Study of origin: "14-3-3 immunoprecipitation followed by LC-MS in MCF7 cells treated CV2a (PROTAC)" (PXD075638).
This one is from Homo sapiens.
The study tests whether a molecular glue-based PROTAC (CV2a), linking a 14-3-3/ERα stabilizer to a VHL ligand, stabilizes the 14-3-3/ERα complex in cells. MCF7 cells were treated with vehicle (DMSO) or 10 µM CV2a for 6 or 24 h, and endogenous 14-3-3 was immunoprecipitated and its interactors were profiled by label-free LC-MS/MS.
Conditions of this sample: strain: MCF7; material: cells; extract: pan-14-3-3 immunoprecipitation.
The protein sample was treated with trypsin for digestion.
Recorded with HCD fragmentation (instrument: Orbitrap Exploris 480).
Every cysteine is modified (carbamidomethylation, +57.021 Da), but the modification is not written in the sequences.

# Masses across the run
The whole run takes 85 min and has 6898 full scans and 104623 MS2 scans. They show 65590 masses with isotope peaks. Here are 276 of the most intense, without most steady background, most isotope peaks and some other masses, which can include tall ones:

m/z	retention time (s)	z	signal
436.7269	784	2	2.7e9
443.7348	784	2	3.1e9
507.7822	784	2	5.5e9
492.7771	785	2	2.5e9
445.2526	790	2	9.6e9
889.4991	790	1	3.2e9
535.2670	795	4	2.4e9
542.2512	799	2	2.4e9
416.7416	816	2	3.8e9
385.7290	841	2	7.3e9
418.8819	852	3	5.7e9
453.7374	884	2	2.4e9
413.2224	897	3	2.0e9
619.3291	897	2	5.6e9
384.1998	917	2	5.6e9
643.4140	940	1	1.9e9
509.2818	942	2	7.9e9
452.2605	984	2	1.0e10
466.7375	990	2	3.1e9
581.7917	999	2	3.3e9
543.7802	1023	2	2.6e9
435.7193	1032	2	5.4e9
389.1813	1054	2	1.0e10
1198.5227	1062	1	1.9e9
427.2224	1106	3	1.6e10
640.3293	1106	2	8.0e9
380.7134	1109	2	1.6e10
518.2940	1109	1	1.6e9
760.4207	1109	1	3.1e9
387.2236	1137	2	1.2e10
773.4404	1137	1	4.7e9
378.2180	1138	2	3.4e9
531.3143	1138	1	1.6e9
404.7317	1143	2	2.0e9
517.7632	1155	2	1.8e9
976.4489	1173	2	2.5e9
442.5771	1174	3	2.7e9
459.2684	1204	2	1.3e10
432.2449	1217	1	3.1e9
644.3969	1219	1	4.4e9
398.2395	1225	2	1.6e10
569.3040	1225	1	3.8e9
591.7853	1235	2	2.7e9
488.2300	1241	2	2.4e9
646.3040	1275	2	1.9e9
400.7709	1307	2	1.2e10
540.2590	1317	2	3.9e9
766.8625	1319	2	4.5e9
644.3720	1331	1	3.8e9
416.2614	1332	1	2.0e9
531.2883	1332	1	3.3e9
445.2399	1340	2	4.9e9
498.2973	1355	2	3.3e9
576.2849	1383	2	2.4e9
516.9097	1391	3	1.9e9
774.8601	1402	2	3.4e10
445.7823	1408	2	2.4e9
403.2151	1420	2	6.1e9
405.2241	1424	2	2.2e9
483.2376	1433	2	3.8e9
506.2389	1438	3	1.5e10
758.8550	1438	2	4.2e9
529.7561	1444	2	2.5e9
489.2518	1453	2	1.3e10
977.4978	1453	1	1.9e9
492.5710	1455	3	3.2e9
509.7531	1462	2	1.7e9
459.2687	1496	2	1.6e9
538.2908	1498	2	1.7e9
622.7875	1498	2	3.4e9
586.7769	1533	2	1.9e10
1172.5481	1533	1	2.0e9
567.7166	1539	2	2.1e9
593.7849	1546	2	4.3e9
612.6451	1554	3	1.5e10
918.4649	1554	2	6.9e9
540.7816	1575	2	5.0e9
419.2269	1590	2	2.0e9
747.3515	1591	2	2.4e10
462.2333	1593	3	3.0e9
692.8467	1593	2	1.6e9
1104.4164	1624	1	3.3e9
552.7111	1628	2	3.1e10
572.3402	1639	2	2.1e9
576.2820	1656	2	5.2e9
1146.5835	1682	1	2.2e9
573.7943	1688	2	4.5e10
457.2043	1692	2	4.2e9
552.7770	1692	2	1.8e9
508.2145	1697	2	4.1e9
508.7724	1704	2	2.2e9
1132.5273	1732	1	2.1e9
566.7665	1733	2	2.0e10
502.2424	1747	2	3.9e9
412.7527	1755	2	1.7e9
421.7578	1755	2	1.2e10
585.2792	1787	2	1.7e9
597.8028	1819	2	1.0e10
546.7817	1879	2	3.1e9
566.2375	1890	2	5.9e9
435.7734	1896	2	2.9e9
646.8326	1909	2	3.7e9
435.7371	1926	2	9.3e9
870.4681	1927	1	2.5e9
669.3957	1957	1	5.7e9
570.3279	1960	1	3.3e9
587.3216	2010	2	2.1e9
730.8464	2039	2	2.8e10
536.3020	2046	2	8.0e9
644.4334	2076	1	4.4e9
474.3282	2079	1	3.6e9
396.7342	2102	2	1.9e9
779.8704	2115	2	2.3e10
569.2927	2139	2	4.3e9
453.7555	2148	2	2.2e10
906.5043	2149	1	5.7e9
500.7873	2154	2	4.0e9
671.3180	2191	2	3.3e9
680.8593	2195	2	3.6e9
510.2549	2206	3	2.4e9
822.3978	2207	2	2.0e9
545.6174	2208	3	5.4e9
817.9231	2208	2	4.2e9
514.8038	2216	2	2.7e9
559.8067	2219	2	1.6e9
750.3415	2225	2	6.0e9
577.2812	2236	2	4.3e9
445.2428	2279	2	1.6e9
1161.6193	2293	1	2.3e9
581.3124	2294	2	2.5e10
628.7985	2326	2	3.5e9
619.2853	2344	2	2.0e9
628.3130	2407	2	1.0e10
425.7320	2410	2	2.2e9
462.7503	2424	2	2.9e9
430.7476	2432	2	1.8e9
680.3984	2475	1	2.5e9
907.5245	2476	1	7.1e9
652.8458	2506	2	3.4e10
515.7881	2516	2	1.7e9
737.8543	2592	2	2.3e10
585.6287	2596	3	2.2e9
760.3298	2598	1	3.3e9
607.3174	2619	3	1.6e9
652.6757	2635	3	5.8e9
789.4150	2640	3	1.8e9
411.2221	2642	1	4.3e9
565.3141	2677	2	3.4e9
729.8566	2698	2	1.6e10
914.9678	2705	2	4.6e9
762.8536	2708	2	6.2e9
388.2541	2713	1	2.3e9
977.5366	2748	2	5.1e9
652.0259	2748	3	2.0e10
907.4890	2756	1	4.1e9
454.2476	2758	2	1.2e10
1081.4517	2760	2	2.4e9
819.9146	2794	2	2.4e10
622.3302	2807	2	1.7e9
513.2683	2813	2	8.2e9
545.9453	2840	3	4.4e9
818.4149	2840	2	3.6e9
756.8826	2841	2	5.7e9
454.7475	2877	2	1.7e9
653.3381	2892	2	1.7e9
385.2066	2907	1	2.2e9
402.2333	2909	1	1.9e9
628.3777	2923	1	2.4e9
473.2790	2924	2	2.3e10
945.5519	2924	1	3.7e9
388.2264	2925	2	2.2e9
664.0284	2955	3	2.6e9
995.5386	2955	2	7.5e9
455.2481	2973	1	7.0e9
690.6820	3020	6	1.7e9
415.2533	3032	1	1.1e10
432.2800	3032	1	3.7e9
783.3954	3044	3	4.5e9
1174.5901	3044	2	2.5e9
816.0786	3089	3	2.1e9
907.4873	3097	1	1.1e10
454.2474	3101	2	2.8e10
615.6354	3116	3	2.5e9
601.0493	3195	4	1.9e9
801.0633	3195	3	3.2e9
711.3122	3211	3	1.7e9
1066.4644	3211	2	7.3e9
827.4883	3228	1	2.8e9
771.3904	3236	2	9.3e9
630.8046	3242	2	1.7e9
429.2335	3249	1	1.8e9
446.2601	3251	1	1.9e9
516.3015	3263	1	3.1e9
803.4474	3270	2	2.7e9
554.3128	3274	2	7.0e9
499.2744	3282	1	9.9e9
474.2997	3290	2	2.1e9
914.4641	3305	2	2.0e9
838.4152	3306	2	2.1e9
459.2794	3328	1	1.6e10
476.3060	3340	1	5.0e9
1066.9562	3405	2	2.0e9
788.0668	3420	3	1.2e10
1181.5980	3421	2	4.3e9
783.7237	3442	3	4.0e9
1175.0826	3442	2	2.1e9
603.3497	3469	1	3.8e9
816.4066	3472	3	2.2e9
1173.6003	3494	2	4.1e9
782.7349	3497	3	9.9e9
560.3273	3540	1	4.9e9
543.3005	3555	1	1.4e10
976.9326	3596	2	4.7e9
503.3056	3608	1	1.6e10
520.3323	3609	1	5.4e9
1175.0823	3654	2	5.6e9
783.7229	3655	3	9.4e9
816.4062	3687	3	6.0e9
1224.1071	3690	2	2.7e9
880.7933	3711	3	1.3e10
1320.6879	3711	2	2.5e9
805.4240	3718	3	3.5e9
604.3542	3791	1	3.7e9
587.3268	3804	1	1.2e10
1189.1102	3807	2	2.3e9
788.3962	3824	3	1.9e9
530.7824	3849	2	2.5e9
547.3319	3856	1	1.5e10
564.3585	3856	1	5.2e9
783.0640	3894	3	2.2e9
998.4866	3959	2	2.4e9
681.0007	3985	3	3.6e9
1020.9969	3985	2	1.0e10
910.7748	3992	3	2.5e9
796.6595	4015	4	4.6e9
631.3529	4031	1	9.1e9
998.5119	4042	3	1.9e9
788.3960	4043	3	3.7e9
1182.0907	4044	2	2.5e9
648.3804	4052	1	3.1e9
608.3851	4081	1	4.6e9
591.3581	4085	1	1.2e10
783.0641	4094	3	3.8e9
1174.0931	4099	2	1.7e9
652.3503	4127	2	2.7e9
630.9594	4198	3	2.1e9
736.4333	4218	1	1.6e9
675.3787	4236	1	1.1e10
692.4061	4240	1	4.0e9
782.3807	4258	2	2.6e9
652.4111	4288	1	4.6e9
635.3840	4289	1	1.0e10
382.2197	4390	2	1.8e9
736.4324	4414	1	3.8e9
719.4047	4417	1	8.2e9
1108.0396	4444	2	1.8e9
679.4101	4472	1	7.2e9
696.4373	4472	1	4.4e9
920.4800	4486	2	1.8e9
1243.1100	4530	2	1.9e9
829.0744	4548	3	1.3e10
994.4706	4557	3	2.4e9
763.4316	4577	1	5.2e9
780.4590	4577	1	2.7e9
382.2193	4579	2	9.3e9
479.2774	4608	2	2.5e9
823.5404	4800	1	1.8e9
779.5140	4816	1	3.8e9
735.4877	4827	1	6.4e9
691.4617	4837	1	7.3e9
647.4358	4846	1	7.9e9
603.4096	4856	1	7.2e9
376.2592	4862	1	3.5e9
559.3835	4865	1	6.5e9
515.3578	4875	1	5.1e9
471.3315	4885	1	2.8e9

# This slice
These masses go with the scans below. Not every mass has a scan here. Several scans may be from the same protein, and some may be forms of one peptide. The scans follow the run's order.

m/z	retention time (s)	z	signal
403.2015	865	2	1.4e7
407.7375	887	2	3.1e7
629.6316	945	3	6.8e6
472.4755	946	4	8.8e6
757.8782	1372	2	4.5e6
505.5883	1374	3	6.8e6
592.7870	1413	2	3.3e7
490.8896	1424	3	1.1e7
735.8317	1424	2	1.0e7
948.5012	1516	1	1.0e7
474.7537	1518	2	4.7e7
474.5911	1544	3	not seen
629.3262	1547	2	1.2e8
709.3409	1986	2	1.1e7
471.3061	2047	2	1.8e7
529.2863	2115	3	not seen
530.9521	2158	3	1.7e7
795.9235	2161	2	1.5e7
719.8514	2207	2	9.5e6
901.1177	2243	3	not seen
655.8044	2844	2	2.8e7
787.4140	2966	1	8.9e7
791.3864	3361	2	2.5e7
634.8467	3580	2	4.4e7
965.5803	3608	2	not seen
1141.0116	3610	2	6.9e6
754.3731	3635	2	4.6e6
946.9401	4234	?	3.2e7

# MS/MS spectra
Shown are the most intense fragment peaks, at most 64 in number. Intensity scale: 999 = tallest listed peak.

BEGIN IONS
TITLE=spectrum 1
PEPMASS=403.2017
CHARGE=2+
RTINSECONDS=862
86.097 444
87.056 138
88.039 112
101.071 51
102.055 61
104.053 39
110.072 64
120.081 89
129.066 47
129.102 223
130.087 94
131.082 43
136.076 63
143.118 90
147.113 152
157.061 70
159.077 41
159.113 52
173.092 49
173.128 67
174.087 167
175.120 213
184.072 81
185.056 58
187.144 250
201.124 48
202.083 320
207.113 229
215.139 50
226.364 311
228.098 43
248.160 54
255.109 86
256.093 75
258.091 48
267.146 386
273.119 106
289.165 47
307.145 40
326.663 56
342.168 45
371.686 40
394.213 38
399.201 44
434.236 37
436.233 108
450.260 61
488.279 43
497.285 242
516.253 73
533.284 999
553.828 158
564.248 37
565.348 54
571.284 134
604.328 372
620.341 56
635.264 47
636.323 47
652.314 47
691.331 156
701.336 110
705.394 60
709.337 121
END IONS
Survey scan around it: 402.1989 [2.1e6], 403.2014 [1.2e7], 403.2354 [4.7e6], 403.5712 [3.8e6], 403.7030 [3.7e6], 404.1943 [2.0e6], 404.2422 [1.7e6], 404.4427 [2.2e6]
Peak identities: 87.056: a1, 120.081: immonium F, 131.082: int SA-CO, 159.077: int SA, 174.087: a2, 175.120: y1, 184.072: b2-H2O, 185.056: b2-NH3, 202.083: b2, 255.109: b3-H2O, 256.093: b3-NH3, 267.146: y4²⁺, 273.119: b3, 289.165: y2, 436.233: y3, 516.253: y4-NH3, 533.284: y4, 604.328: y5
Putative IDs:
  NSAPFNR, probability 99%

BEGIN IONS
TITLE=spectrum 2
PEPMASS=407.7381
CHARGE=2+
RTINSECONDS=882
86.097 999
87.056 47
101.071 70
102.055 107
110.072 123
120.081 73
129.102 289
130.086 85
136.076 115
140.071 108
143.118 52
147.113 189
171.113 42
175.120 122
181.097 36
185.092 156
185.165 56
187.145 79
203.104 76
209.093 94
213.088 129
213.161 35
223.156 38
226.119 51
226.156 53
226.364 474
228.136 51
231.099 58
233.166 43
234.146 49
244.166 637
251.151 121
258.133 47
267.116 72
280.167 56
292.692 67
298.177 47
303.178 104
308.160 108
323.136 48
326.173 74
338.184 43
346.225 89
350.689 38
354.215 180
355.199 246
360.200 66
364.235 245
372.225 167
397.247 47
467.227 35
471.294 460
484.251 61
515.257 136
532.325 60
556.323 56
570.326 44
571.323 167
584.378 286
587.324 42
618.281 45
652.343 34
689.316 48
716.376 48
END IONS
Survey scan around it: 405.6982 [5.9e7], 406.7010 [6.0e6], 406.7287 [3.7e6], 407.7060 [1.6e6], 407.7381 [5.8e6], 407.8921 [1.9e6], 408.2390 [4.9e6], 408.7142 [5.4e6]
Peak identities: 86.097: immonium L/I, 101.071: immonium Q, 102.055: a1, 129.102: y1-H2O, 130.086: y1-NH3, 147.113: y1, 185.165: int IV-CO, 203.104: a2, 213.088: b2-H2O, 213.161: int IV, 226.119: int QP, 226.156: y2-H2O, 228.136: int VQ, 231.099: b2, 244.166: y2, 292.692: y5²⁺, 326.173: b3-H2O, 354.215: y3-H2O, 355.199: y3-NH3, 372.225: y3, 471.294: y4, 584.378: y5
Putative IDs:
  ETIVQPK, probability 98%

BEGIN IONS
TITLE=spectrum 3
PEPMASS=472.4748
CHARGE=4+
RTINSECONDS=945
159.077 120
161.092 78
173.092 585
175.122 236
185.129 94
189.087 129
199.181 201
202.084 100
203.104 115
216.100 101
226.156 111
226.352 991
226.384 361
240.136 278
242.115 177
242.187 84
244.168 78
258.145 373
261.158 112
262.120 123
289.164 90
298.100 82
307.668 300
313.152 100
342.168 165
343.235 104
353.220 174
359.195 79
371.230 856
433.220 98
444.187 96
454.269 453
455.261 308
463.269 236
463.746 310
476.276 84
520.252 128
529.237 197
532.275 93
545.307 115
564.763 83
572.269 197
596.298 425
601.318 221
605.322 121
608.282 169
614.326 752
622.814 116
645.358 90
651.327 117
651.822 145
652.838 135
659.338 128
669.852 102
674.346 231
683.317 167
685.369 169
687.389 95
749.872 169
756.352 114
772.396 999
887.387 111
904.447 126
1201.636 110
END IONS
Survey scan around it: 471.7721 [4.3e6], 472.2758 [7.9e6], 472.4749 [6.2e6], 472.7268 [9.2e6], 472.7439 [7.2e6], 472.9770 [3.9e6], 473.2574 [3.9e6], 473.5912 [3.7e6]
Peak identities: 173.092: b2, 242.115: b3-H2O, 258.145: y2-H2O, 476.276: y4, 572.269: y14³⁺, 601.318: y10²⁺, 605.322: y5, 669.852: y11²⁺, 749.872: y12²⁺, 1201.636: y10
Putative IDs:
  ATSECHPEELKETVEK, probability 90%

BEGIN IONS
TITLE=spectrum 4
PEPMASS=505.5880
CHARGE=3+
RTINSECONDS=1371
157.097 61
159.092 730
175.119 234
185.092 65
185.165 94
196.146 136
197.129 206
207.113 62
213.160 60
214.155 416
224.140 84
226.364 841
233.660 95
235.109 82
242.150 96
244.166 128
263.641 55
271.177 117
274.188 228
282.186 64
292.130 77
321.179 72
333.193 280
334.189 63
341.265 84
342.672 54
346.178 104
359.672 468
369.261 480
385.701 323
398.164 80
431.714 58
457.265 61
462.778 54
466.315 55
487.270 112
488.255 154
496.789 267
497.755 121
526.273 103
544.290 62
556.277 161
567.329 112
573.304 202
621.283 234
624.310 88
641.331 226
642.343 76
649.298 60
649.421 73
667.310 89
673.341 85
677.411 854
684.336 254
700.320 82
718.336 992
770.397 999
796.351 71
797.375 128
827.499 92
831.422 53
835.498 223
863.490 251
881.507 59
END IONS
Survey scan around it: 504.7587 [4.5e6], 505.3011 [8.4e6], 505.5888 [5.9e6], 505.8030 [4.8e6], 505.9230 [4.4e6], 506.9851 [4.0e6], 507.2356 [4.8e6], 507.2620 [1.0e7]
Peak identities: 321.179: y3, 342.672: b5²⁺, 359.672: y7²⁺, 556.277: b4, 621.283: y6, 667.310: b5-NH3, 684.336: b5, 700.320: y7-H2O, 718.336: y7, 831.422: y8
Putative IDs:
  KYTYQLPGNESSK, probability 90%
Probably co-isolated: RVLPPNWK/2 at m/z 505.30, with 333.193: y2, 369.261: b3, 466.315: b4, 544.290: y4, 677.411: b6, 863.490: b7

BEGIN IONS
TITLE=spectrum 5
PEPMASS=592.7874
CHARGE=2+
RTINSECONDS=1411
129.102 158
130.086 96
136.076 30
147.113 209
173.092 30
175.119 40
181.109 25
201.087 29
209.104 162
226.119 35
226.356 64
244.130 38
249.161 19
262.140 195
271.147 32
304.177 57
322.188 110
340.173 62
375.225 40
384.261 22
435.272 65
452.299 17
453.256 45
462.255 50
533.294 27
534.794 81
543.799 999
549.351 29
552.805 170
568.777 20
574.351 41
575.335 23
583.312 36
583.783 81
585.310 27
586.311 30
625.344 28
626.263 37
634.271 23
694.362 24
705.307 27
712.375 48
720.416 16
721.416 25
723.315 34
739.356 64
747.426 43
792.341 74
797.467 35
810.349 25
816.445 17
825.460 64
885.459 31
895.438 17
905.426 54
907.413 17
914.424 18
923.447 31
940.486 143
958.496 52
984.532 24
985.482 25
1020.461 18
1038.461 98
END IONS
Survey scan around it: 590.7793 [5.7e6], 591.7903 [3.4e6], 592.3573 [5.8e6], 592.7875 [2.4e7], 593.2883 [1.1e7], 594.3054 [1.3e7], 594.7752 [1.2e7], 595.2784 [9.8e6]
Peak identities: 129.102: y1-H2O, 130.086: y1-NH3, 147.113: y1, 173.092: int TA, 244.130: y2-H2O, 262.140: y2, 271.147: b2, 340.173: b3-H3PO4, 375.225: y3, 453.256: b4-H3PO4, 462.255: y4, 533.294: y5, 543.799: p-H3PO4²⁺, 583.783: p-H2O²⁺, 625.344: b6-H3PO4, 634.271: b5-H2O, 705.307: b6-H2O, 712.375: b7-H3PO4, 723.315: b6, 747.426: y7, 792.341: b7-H2O, 810.349: b7, 816.445: y8-H3PO4, 825.460: b8-H3PO4, 905.426: b8-H2O, 914.424: y8, 940.486: b9-H3PO4, 1020.461: b9-H2O, 1038.461: b9
Putative IDs:
  RNS(+79.97)LTASLDK, probability 99%

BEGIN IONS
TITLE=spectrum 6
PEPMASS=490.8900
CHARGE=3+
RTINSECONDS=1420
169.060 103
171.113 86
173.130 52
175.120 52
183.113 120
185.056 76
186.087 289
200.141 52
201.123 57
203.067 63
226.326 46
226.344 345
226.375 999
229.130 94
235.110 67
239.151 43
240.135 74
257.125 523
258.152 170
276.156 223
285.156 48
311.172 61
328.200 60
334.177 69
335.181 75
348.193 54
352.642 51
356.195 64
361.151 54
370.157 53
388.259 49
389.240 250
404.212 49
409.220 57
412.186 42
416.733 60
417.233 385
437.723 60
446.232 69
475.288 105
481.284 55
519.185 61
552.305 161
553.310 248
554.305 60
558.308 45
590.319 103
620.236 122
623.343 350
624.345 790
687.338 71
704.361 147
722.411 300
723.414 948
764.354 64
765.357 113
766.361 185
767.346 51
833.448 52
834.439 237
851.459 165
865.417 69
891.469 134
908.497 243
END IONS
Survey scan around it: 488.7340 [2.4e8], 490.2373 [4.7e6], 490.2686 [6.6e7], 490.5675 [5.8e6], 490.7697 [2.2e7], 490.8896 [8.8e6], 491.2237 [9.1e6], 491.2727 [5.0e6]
Peak identities: 388.259: y3, 475.288: y4, 519.185: b4, 590.319: y5, 620.236: b5, 687.338: y6-NH3, 704.361: y6
Putative IDs:
  DCKDTFNDSLQK, probability 90%
Probably co-isolated: AGQVAYLEK/2 at m/z 489.77, with 257.125: b3, 276.156: y2, 356.195: b4, 389.240: y3, 552.305: y4, 623.343: y5, 722.411: y6

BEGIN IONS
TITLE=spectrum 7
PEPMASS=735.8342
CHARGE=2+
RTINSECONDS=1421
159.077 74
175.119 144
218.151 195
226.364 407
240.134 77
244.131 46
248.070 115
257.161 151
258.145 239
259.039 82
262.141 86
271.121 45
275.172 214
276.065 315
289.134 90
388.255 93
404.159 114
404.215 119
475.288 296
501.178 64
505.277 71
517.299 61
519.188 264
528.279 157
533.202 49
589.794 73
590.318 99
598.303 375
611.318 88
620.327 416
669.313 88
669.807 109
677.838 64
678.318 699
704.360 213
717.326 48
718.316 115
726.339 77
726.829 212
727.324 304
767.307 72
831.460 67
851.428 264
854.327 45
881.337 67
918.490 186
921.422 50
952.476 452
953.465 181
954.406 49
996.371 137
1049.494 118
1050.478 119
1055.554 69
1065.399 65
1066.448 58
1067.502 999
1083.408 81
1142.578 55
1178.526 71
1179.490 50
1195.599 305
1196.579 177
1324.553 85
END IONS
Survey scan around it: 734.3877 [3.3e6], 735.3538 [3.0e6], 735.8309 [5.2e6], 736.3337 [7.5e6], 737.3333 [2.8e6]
Same neutral mass as scan 6, in a different charge state and at about the same time. The peaks in common include scan 6's b4, y3, y4, y5 and y6.
Peak identities: 244.131: int KD, 248.070: a2, 257.161: y2-H2O, 258.145: y2-NH3, 275.172: y2, 276.065: b2, 289.134: int CK, 388.255: y3, 404.159: b3, 475.288: y4, 501.178: b4-H2O, 519.188: b4, 533.202: b9-H2O²⁺, 589.794: y10-NH3²⁺, 590.318: y5, 598.303: y10²⁺, 669.313: y11-H2O²⁺, 669.807: y11-NH3²⁺, 678.318: y11²⁺, 704.360: y6, 726.829: p-H2O²⁺, 727.324: p-NH3²⁺, 767.307: b6, 851.428: y7, 952.476: y8, 996.371: b8, 1049.494: y9-H2O, 1050.478: y9-NH3, 1065.399: b9-H2O, 1067.502: y9, 1083.408: b9, 1195.599: y10, 1324.553: b11
Putative IDs:
  DCKDTFNDSLQK, probability 99%

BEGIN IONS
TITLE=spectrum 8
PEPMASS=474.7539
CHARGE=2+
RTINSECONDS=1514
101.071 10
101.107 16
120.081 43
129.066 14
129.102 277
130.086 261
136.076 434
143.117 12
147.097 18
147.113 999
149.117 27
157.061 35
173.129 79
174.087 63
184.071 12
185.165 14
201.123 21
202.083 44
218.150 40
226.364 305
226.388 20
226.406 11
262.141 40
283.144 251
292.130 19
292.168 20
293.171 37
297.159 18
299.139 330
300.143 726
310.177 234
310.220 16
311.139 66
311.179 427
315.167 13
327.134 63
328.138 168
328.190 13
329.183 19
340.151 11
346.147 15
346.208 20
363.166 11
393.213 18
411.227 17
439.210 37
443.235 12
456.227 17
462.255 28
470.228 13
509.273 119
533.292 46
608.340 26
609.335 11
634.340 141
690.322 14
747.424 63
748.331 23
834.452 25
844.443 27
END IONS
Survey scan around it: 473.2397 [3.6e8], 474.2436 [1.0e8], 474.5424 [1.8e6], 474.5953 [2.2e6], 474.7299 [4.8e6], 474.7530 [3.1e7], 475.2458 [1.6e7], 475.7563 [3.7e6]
Compared with scan 5, this peptide measures about 236.07 Da lighter. Recurring here: scan 5's y1, y2, y4, y5 and y7.
Peak identities: 101.107: immonium K, 129.102: y1-H2O, 130.086: y1-NH3, 147.113: y1, 174.087: a2, 184.071: b2-H2O, 202.083: b2, 262.141: y2, 297.159: b3-H2O, 315.167: b3, 462.255: y4, 470.228: b5-NH3, 533.292: y5, 634.340: y6, 747.424: y7, 834.452: y8
Putative IDs:
  NSLTASLDK, probability 99%

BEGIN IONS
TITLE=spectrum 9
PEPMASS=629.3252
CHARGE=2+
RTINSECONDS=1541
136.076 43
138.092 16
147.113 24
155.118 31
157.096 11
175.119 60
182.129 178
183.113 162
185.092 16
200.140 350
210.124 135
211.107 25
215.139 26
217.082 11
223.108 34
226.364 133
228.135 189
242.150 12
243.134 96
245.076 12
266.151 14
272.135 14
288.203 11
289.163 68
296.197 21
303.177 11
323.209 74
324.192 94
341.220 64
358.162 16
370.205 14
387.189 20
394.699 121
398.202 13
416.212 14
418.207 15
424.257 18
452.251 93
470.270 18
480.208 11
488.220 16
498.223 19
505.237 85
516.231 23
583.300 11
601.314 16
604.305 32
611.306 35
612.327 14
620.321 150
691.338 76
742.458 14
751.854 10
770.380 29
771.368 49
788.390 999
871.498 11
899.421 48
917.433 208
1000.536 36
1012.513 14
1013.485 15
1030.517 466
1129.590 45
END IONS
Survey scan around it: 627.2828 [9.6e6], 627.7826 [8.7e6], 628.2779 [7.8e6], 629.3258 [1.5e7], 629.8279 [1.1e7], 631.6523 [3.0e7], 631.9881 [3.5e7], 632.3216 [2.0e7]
Peak identities: 157.096: int PS-CO, 175.119: y1, 185.092: int PS, 200.140: a2, 210.124: b2-H2O, 211.107: b2-NH3, 215.139: int LE-CO, 217.082: int SE, 228.135: b2, 243.134: int LE, 272.135: y2-NH3, 289.163: y2, 323.209: b3-H2O, 324.192: b3-NH3, 341.220: b3, 394.699: y7²⁺, 418.207: y3, 452.251: b4-H2O, 505.237: y4, 604.305: y5, 620.321: p-H2O²⁺, 691.338: y6, 770.380: y7-H2O, 771.368: y7-NH3, 788.390: y7, 899.421: y8-H2O, 917.433: y8, 1012.513: y9-H2O, 1013.485: y9-NH3, 1030.517: y9, 1129.590: y10
Putative IDs:
  QVLEPSVSENR, probability 99%
Probably co-isolated: KEEELQAALAR/2 at m/z 629.34, with 387.189: b3, 516.231: b4, 742.458: y7, 871.498: y8

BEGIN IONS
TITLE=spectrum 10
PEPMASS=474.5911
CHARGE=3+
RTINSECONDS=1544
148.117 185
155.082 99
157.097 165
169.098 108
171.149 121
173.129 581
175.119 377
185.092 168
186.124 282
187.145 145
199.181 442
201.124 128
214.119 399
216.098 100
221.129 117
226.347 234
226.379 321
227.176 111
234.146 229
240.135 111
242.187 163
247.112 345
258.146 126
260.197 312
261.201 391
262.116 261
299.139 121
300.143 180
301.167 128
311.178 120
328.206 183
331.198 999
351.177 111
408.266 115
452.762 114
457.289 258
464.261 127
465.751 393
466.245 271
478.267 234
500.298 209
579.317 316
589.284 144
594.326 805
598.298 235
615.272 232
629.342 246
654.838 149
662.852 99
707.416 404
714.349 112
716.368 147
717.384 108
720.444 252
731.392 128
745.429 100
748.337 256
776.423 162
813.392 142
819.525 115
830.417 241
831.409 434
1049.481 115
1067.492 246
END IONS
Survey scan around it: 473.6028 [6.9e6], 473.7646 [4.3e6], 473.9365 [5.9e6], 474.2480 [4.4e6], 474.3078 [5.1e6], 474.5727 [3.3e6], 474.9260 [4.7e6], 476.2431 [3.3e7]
Peak identities: 157.097: y3-H2O²⁺, 199.181: a2, 227.176: b2, 234.146: y2, 331.198: y3, 478.267: y4, 579.317: y5, 598.298: y10²⁺, 654.838: y11²⁺, 1049.481: y9-H2O, 1067.492: y9
Putative IDs:
  LLKEETETFPSK, probability 99%

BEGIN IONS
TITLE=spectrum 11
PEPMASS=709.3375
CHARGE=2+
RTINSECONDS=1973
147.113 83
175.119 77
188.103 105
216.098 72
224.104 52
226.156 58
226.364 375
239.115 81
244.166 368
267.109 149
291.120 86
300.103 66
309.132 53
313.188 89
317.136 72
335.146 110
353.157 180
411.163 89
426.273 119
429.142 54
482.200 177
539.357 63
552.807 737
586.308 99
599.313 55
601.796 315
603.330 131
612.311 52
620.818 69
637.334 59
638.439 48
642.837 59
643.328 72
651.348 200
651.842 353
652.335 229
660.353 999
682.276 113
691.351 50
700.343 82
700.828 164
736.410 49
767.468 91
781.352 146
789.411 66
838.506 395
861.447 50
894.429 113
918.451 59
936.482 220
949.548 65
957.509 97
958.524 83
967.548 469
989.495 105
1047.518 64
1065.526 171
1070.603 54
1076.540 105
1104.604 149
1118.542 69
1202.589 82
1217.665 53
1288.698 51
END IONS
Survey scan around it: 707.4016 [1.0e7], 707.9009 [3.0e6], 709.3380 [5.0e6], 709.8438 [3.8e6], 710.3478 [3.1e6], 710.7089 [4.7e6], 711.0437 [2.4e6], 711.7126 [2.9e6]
Peak identities: 147.113: y1, 188.103: a2, 216.098: b2, 226.156: y2-H2O, 239.115: int TH, 244.166: y2, 267.109: int HE, 313.188: y3-H3PO4, 335.146: b3-H2O, 353.157: b3, 411.163: y3, 426.273: y4-H3PO4, 482.200: b4, 539.357: y5-H3PO4, 552.807: y10-H3PO4²⁺, 601.796: y10²⁺, 603.330: y11-H3PO4²⁺, 637.334: y5, 660.353: p-H3PO4²⁺, 682.276: b6, 700.343: p-H2O²⁺, 700.828: p-NH3²⁺, 736.410: y6, 767.468: y7-H3PO4, 781.352: b7, 838.506: y8-H3PO4, 894.429: b8, 936.482: y8, 967.548: y9-H3PO4, 989.495: b9-H2O, 1047.518: y9-H2O, 1065.526: y9, 1076.540: b10-H3PO4, 1104.604: y10-H3PO4, 1202.589: y10
Putative IDs:
  NTHEAEVLLS(+79.97)PK, probability 99%

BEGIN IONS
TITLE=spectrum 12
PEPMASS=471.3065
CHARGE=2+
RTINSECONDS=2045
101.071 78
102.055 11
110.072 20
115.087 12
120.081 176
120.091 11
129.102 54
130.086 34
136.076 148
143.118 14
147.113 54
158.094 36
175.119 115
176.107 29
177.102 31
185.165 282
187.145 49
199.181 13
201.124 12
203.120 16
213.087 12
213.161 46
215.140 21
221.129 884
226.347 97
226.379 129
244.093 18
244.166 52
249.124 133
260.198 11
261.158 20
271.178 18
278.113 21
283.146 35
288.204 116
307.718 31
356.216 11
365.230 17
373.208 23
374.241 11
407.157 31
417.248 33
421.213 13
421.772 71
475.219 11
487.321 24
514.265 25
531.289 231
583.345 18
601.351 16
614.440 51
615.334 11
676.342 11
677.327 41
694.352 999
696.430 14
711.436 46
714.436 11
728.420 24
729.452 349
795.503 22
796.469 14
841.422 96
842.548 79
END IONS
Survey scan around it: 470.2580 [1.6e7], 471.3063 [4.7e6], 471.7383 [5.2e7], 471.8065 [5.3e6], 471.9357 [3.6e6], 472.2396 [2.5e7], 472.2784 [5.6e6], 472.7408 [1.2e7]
Peak identities: 101.071: immonium Q, 102.055: immonium E, 129.102: y1-H2O, 130.086: y1-NH3, 147.113: y1, 185.165: a2, 213.161: b2, 244.166: y4²⁺, 356.216: int LEI, 365.230: y6²⁺, 374.241: y3, 421.772: y7²⁺, 487.321: y4, 696.430: b6, 711.436: y6-H2O, 729.452: y6, 795.503: b7
Putative IDs:
  VLEILQVK, probability 99%

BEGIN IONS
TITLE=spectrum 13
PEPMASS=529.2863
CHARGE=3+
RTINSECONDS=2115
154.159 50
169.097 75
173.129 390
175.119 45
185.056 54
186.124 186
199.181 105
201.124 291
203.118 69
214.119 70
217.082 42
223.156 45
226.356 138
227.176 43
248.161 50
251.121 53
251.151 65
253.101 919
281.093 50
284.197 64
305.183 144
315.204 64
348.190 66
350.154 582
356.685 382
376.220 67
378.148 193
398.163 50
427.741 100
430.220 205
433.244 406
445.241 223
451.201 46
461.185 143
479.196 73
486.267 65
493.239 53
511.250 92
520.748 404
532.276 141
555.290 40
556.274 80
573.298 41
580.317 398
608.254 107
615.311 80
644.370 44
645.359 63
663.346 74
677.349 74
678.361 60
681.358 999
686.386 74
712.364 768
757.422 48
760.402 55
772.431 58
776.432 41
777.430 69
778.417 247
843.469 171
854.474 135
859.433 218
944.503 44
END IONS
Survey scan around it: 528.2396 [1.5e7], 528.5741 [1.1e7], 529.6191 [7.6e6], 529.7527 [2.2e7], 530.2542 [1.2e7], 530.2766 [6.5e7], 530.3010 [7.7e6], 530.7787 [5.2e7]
Peak identities: 186.124: y2-H2O, 199.181: a2, 214.119: y5-H2O²⁺, 227.176: b2, 348.190: y4, 427.741: y9²⁺, 445.241: y5, 555.290: y6-H2O, 556.274: y6-NH3, 573.298: y6, 686.386: y7, 757.422: y8, 854.474: y9
Putative IDs:
  LLSETSTPAIQPSGGK, probability 90%
Probably co-isolated: SLFPEGNPAK/2 at m/z 530.28, with 201.124: b2, 315.204: y3, 486.267: y5, 615.311: y6, 712.364: y7, 859.433: y8

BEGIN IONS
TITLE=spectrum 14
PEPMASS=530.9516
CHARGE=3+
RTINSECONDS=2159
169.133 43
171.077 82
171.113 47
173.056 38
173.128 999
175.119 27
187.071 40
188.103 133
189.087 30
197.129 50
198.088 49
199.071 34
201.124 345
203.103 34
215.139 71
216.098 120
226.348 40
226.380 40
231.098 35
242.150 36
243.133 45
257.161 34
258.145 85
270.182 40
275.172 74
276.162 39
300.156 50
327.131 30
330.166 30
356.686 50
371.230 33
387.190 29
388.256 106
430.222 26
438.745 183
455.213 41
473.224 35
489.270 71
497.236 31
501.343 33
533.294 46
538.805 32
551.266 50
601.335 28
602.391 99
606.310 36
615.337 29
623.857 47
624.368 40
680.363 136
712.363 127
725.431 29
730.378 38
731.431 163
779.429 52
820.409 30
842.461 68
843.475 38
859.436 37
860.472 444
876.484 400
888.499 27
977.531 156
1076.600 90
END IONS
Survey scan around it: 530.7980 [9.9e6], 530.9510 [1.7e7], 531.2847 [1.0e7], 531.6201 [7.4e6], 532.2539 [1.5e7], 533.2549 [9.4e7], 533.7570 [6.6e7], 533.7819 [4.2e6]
Peak identities: 188.103: a2, 198.088: b2-H2O, 199.071: b2-NH3, 203.103: y3²⁺, 216.098: b2, 258.145: y2-H2O, 270.182: int GIV, 300.156: int EGI, 327.131: b3-H2O, 371.230: int GIVT, 387.190: y3-H2O, 438.745: y7²⁺, 489.270: y8²⁺, 497.236: b5-H2O, 533.294: y4, 538.805: y9²⁺, 601.335: int PVFKE, 615.337: y11-NH3²⁺, 623.857: y11²⁺, 680.363: y5, 730.378: int PVFKEE, 779.429: y6, 876.484: y7, 977.531: y8, 1076.600: y9
Putative IDs:
  NTEGIVTPVFKEEK, probability 99%
Probably co-isolated: SLEETIIQK/2 at m/z 530.80, with 201.124: b2, 275.172: y2, 330.166: b3, 388.256: y3, 501.343: y4, 602.391: y5, 731.431: y6, 860.472: y7

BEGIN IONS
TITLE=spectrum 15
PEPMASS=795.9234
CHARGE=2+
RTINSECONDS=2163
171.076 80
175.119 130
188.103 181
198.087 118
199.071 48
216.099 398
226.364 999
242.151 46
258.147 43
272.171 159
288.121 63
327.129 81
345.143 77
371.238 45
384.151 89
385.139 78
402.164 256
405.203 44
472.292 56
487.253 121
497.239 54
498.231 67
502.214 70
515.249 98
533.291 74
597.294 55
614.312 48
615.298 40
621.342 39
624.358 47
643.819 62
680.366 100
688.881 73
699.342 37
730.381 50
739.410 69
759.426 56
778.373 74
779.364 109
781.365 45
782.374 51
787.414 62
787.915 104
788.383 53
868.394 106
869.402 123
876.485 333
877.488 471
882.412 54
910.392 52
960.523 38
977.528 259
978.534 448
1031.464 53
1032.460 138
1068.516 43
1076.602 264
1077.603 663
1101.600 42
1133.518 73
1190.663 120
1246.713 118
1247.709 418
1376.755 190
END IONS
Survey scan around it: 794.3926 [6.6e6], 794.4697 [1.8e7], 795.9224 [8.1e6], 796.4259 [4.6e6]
Same neutral mass as scan 14, at another charge and at about the same time. The peaks in common include that scan's b2, y4, y5, y7, y8 and y9.
Peak identities: 188.103: a2, 198.087: b2-H2O, 199.071: b2-NH3, 216.099: b2, 258.147: y2-H2O, 288.121: int TEG, 327.129: b3-H2O, 345.143: b3, 384.151: b4-H2O, 385.139: b4-NH3, 402.164: b4, 405.203: y3, 472.292: int PVFK, 487.253: a5, 497.239: b5-H2O, 515.249: b5, 533.291: y4, 597.294: b6-NH3, 614.312: b6, 680.366: y5, 730.381: y13-NH3²⁺, 787.414: p-NH3²⁺, 787.915: p-NH3²⁺ isotope, 876.485: y7, 960.523: y8-NH3, 977.528: y8, 1076.602: y9, 1246.713: y11
Putative IDs:
  NTEGIVTPVFKEEK, probability 99%

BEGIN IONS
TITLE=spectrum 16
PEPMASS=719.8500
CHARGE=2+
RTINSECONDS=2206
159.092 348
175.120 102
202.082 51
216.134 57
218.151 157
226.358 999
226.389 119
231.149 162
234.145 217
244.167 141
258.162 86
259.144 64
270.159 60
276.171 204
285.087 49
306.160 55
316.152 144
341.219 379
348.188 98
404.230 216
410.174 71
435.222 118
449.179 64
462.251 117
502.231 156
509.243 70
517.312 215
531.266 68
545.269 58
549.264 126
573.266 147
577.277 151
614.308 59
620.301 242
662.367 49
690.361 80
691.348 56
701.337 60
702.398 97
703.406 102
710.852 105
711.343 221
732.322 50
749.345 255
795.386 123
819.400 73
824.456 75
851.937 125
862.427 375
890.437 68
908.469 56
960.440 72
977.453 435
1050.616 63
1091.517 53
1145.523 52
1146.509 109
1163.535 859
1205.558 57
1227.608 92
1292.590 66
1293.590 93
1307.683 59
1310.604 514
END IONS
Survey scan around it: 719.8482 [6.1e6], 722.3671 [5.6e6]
Peak identities: 159.092: immonium W, 202.082: int NS, 216.134: y2-H2O, 234.145: y2, 258.162: b2-H2O, 259.144: b2-NH3, 276.171: b2, 348.188: y3, 435.222: y4, 449.179: int FWD, 462.251: b3, 549.264: y5, 573.266: y10-H2O²⁺, 577.277: b4, 620.301: y6, 662.367: a5, 690.361: b5, 710.852: p-H2O²⁺, 711.343: p-NH3²⁺, 732.322: y7-NH3, 749.345: y7, 819.400: b6, 862.427: y8, 890.437: b7, 977.453: y9, 1091.517: b9, 1145.523: y10-H2O, 1146.509: y10-NH3, 1163.535: y10, 1205.558: b10, 1292.590: b11, 1293.590: b11 isotope, 1310.604: y11
Putative IDs:
  KFWDLEANSNSK, probability 99%

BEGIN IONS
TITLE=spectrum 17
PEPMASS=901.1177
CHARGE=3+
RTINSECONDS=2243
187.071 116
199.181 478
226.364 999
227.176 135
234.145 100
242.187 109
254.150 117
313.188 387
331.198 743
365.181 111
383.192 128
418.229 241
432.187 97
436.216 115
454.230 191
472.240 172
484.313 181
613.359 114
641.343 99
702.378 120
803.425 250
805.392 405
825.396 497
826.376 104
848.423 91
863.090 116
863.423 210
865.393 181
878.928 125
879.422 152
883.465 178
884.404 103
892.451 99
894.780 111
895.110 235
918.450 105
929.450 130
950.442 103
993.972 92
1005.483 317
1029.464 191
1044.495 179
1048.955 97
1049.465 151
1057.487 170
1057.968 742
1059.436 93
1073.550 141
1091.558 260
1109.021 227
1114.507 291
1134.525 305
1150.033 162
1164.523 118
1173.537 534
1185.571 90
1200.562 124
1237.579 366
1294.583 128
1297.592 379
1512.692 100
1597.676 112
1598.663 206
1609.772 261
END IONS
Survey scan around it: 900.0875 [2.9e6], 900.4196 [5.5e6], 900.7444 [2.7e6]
Peak identities: 199.181: a2, 227.176: b2, 234.145: y2, 242.187: int LK, 313.188: y3-H2O, 331.198: y3, 418.229: y4, 484.313: b4, 613.359: b5, 702.378: y7, 803.425: y8, 805.392: y15²⁺, 825.396: y22³⁺, 848.423: b14²⁺, 863.090: y23³⁺, 863.423: y23³⁺ isotope, 878.928: y16²⁺, 879.422: y16²⁺ isotope, 894.780: p-H2O³⁺, 895.110: p-NH3³⁺, 918.450: y9, 929.450: y17²⁺, 993.972: y18²⁺, 1005.483: y10, 1044.495: y19²⁺, 1073.550: b9-H2O, 1091.558: b9, 1109.021: y20²⁺, 1134.525: y11, 1164.523: y21-H2O²⁺, 1173.537: y21²⁺, 1185.571: b21²⁺, 1237.579: y22²⁺, 1297.592: y12, 1609.772: y15
Putative IDs:
  LLKEETETFPSKYESDTGNLSPSK isolated at M+1, probability 99%

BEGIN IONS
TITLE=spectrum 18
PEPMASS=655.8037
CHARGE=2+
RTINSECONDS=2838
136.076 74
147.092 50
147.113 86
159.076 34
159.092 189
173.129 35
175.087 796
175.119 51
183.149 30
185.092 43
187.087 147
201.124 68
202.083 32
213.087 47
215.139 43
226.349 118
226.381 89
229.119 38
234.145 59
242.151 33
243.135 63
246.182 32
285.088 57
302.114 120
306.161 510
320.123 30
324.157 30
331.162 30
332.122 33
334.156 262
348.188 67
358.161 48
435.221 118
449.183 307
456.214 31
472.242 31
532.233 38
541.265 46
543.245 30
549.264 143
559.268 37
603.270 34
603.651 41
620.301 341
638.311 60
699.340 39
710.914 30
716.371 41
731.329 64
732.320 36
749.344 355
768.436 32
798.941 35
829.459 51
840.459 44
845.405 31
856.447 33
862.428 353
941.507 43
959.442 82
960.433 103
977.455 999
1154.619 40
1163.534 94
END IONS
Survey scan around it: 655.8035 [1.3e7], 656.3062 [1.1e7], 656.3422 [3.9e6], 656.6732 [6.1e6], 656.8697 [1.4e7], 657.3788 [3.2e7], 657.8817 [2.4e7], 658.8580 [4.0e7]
Relative to scan 16, this peptide measures about 128.09 Da lighter. Recurring here: scan 16's y3, y4, y5, y6, y7, y8, y9 and y10. Moved by the same mass: that scan's b3 to 334.156 (b2 here), b4 to 449.183 (b3 here).
Peak identities: 147.113: y1, 159.092: immonium W, 201.124: int DL-CO, 202.083: int NS, 215.139: int LE-CO, 229.119: int DL, 234.145: y2, 243.135: int LE, 302.114: int WD, 306.161: a2, 331.162: y3-NH3, 334.156: b2, 348.188: y3, 358.161: int DLE, 435.221: y4, 449.183: b3, 532.233: y5-NH3, 549.264: y5, 603.270: y6-NH3, 620.301: y6, 731.329: y7-H2O, 732.320: y7-NH3, 749.344: y7, 845.405: y8-NH3, 862.428: y8, 959.442: y9-H2O, 960.433: y9-NH3, 977.455: y9, 1163.534: y10
Putative IDs:
  FWDLEANSNSK, probability 99%

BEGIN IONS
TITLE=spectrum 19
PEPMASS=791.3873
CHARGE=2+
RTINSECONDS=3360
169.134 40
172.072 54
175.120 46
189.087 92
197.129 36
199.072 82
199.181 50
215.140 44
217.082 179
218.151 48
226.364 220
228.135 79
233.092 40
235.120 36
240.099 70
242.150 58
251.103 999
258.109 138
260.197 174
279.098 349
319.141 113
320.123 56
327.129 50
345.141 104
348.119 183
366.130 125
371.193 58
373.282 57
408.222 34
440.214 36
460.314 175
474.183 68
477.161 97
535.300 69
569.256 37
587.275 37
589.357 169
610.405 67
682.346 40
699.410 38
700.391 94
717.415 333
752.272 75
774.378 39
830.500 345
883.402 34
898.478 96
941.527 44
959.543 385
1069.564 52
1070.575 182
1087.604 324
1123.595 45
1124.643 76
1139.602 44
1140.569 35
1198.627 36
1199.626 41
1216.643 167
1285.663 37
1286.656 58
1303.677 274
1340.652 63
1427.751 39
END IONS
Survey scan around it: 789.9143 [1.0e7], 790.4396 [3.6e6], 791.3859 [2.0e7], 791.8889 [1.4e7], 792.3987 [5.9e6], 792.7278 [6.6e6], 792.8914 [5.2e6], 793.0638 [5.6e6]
Peak identities: 189.087: int SE-CO, 199.072: int SE-H2O, 217.082: int SE, 240.099: int EQ-H2O, 242.150: int IQ, 251.103: a2, 258.109: int EQ, 260.197: y2, 279.098: b2, 327.129: int SEQ-H2O, 345.141: int SEQ, 348.119: b3-H2O, 366.130: b3, 371.193: int QEI, 373.282: y3, 460.314: y4, 474.183: int SEQE, 477.161: b4-H2O, 535.300: y9-H2O²⁺, 589.357: y5, 699.410: y6-H2O, 700.391: y6-NH3, 717.415: y6, 752.272: b6, 830.500: y7, 941.527: y8-H2O, 959.543: y8, 1070.575: y9-NH3, 1087.604: y9, 1198.627: y10-H2O, 1199.626: y10-NH3, 1216.643: y10, 1285.663: y11-H2O, 1286.656: y11-NH3, 1303.677: y11
Putative IDs:
  DYSEQEIQESIIK, probability 99%

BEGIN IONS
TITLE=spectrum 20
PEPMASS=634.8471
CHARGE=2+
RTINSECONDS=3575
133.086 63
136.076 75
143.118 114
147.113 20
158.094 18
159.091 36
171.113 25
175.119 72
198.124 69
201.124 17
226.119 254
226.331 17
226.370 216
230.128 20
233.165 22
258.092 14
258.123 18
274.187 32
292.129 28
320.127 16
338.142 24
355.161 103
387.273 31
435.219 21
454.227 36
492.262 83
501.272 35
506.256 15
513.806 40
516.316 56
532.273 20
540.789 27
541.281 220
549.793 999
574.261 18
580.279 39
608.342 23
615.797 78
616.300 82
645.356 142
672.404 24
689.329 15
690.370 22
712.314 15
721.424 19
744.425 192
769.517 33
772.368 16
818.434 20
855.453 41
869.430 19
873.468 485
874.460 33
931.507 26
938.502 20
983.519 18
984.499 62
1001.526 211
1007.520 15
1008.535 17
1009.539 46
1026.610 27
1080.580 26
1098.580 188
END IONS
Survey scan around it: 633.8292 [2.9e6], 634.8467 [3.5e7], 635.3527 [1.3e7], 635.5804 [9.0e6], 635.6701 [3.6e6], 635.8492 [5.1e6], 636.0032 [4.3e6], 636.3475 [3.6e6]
Peak identities: 143.118: a2, 158.094: y1-NH3, 171.113: b2, 175.119: y1, 198.124: int PQ-CO, 226.119: int PQ, 274.187: y2, 355.161: int PQE, 387.273: y3, 454.227: int PQEV, 492.262: y8-H2O²⁺, 501.272: y8²⁺, 516.316: y4, 540.789: y9-H2O²⁺, 541.281: y9-NH3²⁺, 549.793: y9²⁺, 645.356: y5, 712.314: int PQEVEE, 744.425: y6, 855.453: y7-H2O, 873.468: y7, 983.519: y8-H2O, 984.499: y8-NH3, 1001.526: y8, 1098.580: y9
Putative IDs:
  GLPQEVEEIVR, probability 99%

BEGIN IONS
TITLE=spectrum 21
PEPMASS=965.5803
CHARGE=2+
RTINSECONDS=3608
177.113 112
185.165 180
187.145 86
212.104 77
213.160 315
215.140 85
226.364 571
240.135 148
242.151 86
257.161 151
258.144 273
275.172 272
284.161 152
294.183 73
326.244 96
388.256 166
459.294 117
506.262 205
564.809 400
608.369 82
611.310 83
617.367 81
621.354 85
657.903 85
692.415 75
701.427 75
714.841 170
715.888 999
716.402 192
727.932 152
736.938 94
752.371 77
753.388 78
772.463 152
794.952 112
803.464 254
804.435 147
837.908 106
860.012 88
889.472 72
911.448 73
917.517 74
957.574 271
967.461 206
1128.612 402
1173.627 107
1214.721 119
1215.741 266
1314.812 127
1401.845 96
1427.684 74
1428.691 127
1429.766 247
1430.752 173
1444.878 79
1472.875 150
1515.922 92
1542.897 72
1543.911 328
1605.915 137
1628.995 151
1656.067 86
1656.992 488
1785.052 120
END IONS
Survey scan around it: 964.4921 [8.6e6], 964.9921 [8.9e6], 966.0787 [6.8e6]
Peak identities: 185.165: a2, 213.160: b2, 257.161: y2-H2O, 258.144: y2-NH3, 275.172: y2, 326.244: b3, 388.256: y3, 459.294: y4, 617.367: y6, 727.932: b14-NH3²⁺, 1214.721: b11, 1542.897: b15
Putative IDs:
  VILPPRPVLNDVSAALQK, probability 90%

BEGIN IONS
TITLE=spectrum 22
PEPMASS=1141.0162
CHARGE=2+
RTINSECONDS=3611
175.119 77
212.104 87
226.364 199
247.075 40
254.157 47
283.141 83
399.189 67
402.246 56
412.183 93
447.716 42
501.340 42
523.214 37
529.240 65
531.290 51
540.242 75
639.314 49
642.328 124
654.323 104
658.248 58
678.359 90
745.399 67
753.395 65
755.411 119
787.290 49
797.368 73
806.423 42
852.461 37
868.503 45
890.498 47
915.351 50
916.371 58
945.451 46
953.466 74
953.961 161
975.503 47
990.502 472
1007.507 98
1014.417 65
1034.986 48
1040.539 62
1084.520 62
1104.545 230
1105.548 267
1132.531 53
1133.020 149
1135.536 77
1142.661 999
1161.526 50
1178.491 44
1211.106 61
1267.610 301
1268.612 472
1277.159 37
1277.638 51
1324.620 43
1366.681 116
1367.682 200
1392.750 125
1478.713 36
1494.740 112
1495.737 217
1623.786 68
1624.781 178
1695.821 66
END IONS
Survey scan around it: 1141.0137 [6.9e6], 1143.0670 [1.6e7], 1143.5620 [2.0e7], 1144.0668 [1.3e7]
Peak identities: 175.119: y1, 247.075: b2, 283.141: int PNA, 402.246: y3, 412.183: int EPNA, 531.290: y4, 540.242: int PNAEQ, 639.314: int PNAEQV, 658.248: b6, 678.359: y5, 787.290: b7, 806.423: y6, 915.351: b8, 953.466: y16²⁺, 953.961: y16²⁺ isotope, 990.502: y8, 1014.417: b9, 1104.545: y9, 1105.548: y9 isotope, 1267.610: y10, 1366.681: y11, 1494.740: y12, 1623.786: y13
Putative IDs:
  MDEPNAEQVYNPSQFENLR, probability 99%

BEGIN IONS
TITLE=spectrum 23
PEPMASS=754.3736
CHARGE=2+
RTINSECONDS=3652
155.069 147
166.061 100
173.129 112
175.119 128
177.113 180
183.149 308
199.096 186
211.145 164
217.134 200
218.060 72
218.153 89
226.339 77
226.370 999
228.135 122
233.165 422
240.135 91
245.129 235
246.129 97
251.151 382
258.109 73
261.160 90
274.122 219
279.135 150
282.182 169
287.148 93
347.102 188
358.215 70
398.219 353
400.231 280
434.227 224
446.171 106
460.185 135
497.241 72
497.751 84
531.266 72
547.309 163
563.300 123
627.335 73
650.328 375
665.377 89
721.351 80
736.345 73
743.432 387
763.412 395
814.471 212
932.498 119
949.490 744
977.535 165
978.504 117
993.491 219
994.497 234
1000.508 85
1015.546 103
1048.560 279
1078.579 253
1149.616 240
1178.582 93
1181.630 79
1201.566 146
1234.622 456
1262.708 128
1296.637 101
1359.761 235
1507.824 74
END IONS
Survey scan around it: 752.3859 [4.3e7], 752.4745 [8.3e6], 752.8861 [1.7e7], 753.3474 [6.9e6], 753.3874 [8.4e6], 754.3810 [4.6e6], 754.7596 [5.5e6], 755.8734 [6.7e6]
Peak identities: 175.119: y1, 246.129: a2, 274.122: b2, 347.102: int CGE, 400.231: y4, 446.171: int CGEV, 460.185: b4, 563.300: y5, 650.328: y6, 763.412: y7, 949.490: y8, 1048.560: y9, 1234.622: y11
Putative IDs:
  LCGEVWLSYPAGR, probability 99%

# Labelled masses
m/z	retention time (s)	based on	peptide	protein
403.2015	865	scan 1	NSAPFNR	SYTL2
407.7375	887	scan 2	ETIVQPK	SYTL2 (or a close relative)
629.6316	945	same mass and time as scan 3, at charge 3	ATSECHPEELKETVEK	SYTL2 (or a close relative)
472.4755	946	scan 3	ATSECHPEELKETVEK	SYTL2 (or a close relative)
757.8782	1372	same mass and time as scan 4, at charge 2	KYTYQLPGNESSK	SYTL2
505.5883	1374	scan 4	KYTYQLPGNESSK	SYTL2
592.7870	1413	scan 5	RNS(+79.97)LTASLDK	SYTL2
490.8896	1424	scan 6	DCKDTFNDSLQK	SYTL2
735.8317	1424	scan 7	DCKDTFNDSLQK	SYTL2
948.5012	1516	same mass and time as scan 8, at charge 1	NSLTASLDK	SYTL2
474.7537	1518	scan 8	NSLTASLDK	SYTL2
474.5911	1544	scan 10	LLKEETETFPSK	SYTL2 (or a close relative)
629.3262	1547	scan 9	QVLEPSVSENR	SYTL2
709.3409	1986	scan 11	NTHEAEVLLS(+79.97)PK	SYTL2
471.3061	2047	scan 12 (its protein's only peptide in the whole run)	VLEILQVK	CNTLN (rests on one peptide)
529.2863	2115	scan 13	LLSETSTPAIQPSGGK	SYTL2
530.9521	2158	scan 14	NTEGIVTPVFKEEK	SYTL2
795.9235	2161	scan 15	NTEGIVTPVFKEEK	SYTL2
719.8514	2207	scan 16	KFWDLEANSNSK	SYTL2
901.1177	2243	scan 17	LLKEETETFPSKYESDTGNLSPSK isolated at M+1	SYTL2 (or a close relative)
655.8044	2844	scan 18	FWDLEANSNSK	SYTL2
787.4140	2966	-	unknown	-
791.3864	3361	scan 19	DYSEQEIQESIIK	SYTL2
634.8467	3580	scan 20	GLPQEVEEIVR	SYTL2 (or a close relative)
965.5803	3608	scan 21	VILPPRPVLNDVSAALQK	SYTL2 (or a close relative)
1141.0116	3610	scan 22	MDEPNAEQVYNPSQFENLR	SYTL2
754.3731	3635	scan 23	LCGEVWLSYPAGR	SYTL2 (or a close relative)
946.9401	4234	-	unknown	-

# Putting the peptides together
- Scans 1, 2, 3, 4, 5, 6, 7, 8, 9, 10, 11, 13, 14, 15, 16, 17, 18, 19, 20, 21, 22 and 23: 20 peptides of Isoform 5 of Synaptotagmin-like protein 2 (SYTL2, Q9HCH5-7). These scans cover residues 1-31, 44-50, 65-76, 109-121, 127-153, 160-187, 192-202, 239-248, 392-422, 507-524, 537-560 and 571-586 of its 1256 residues. 7 of the peptides could also come from a close relative.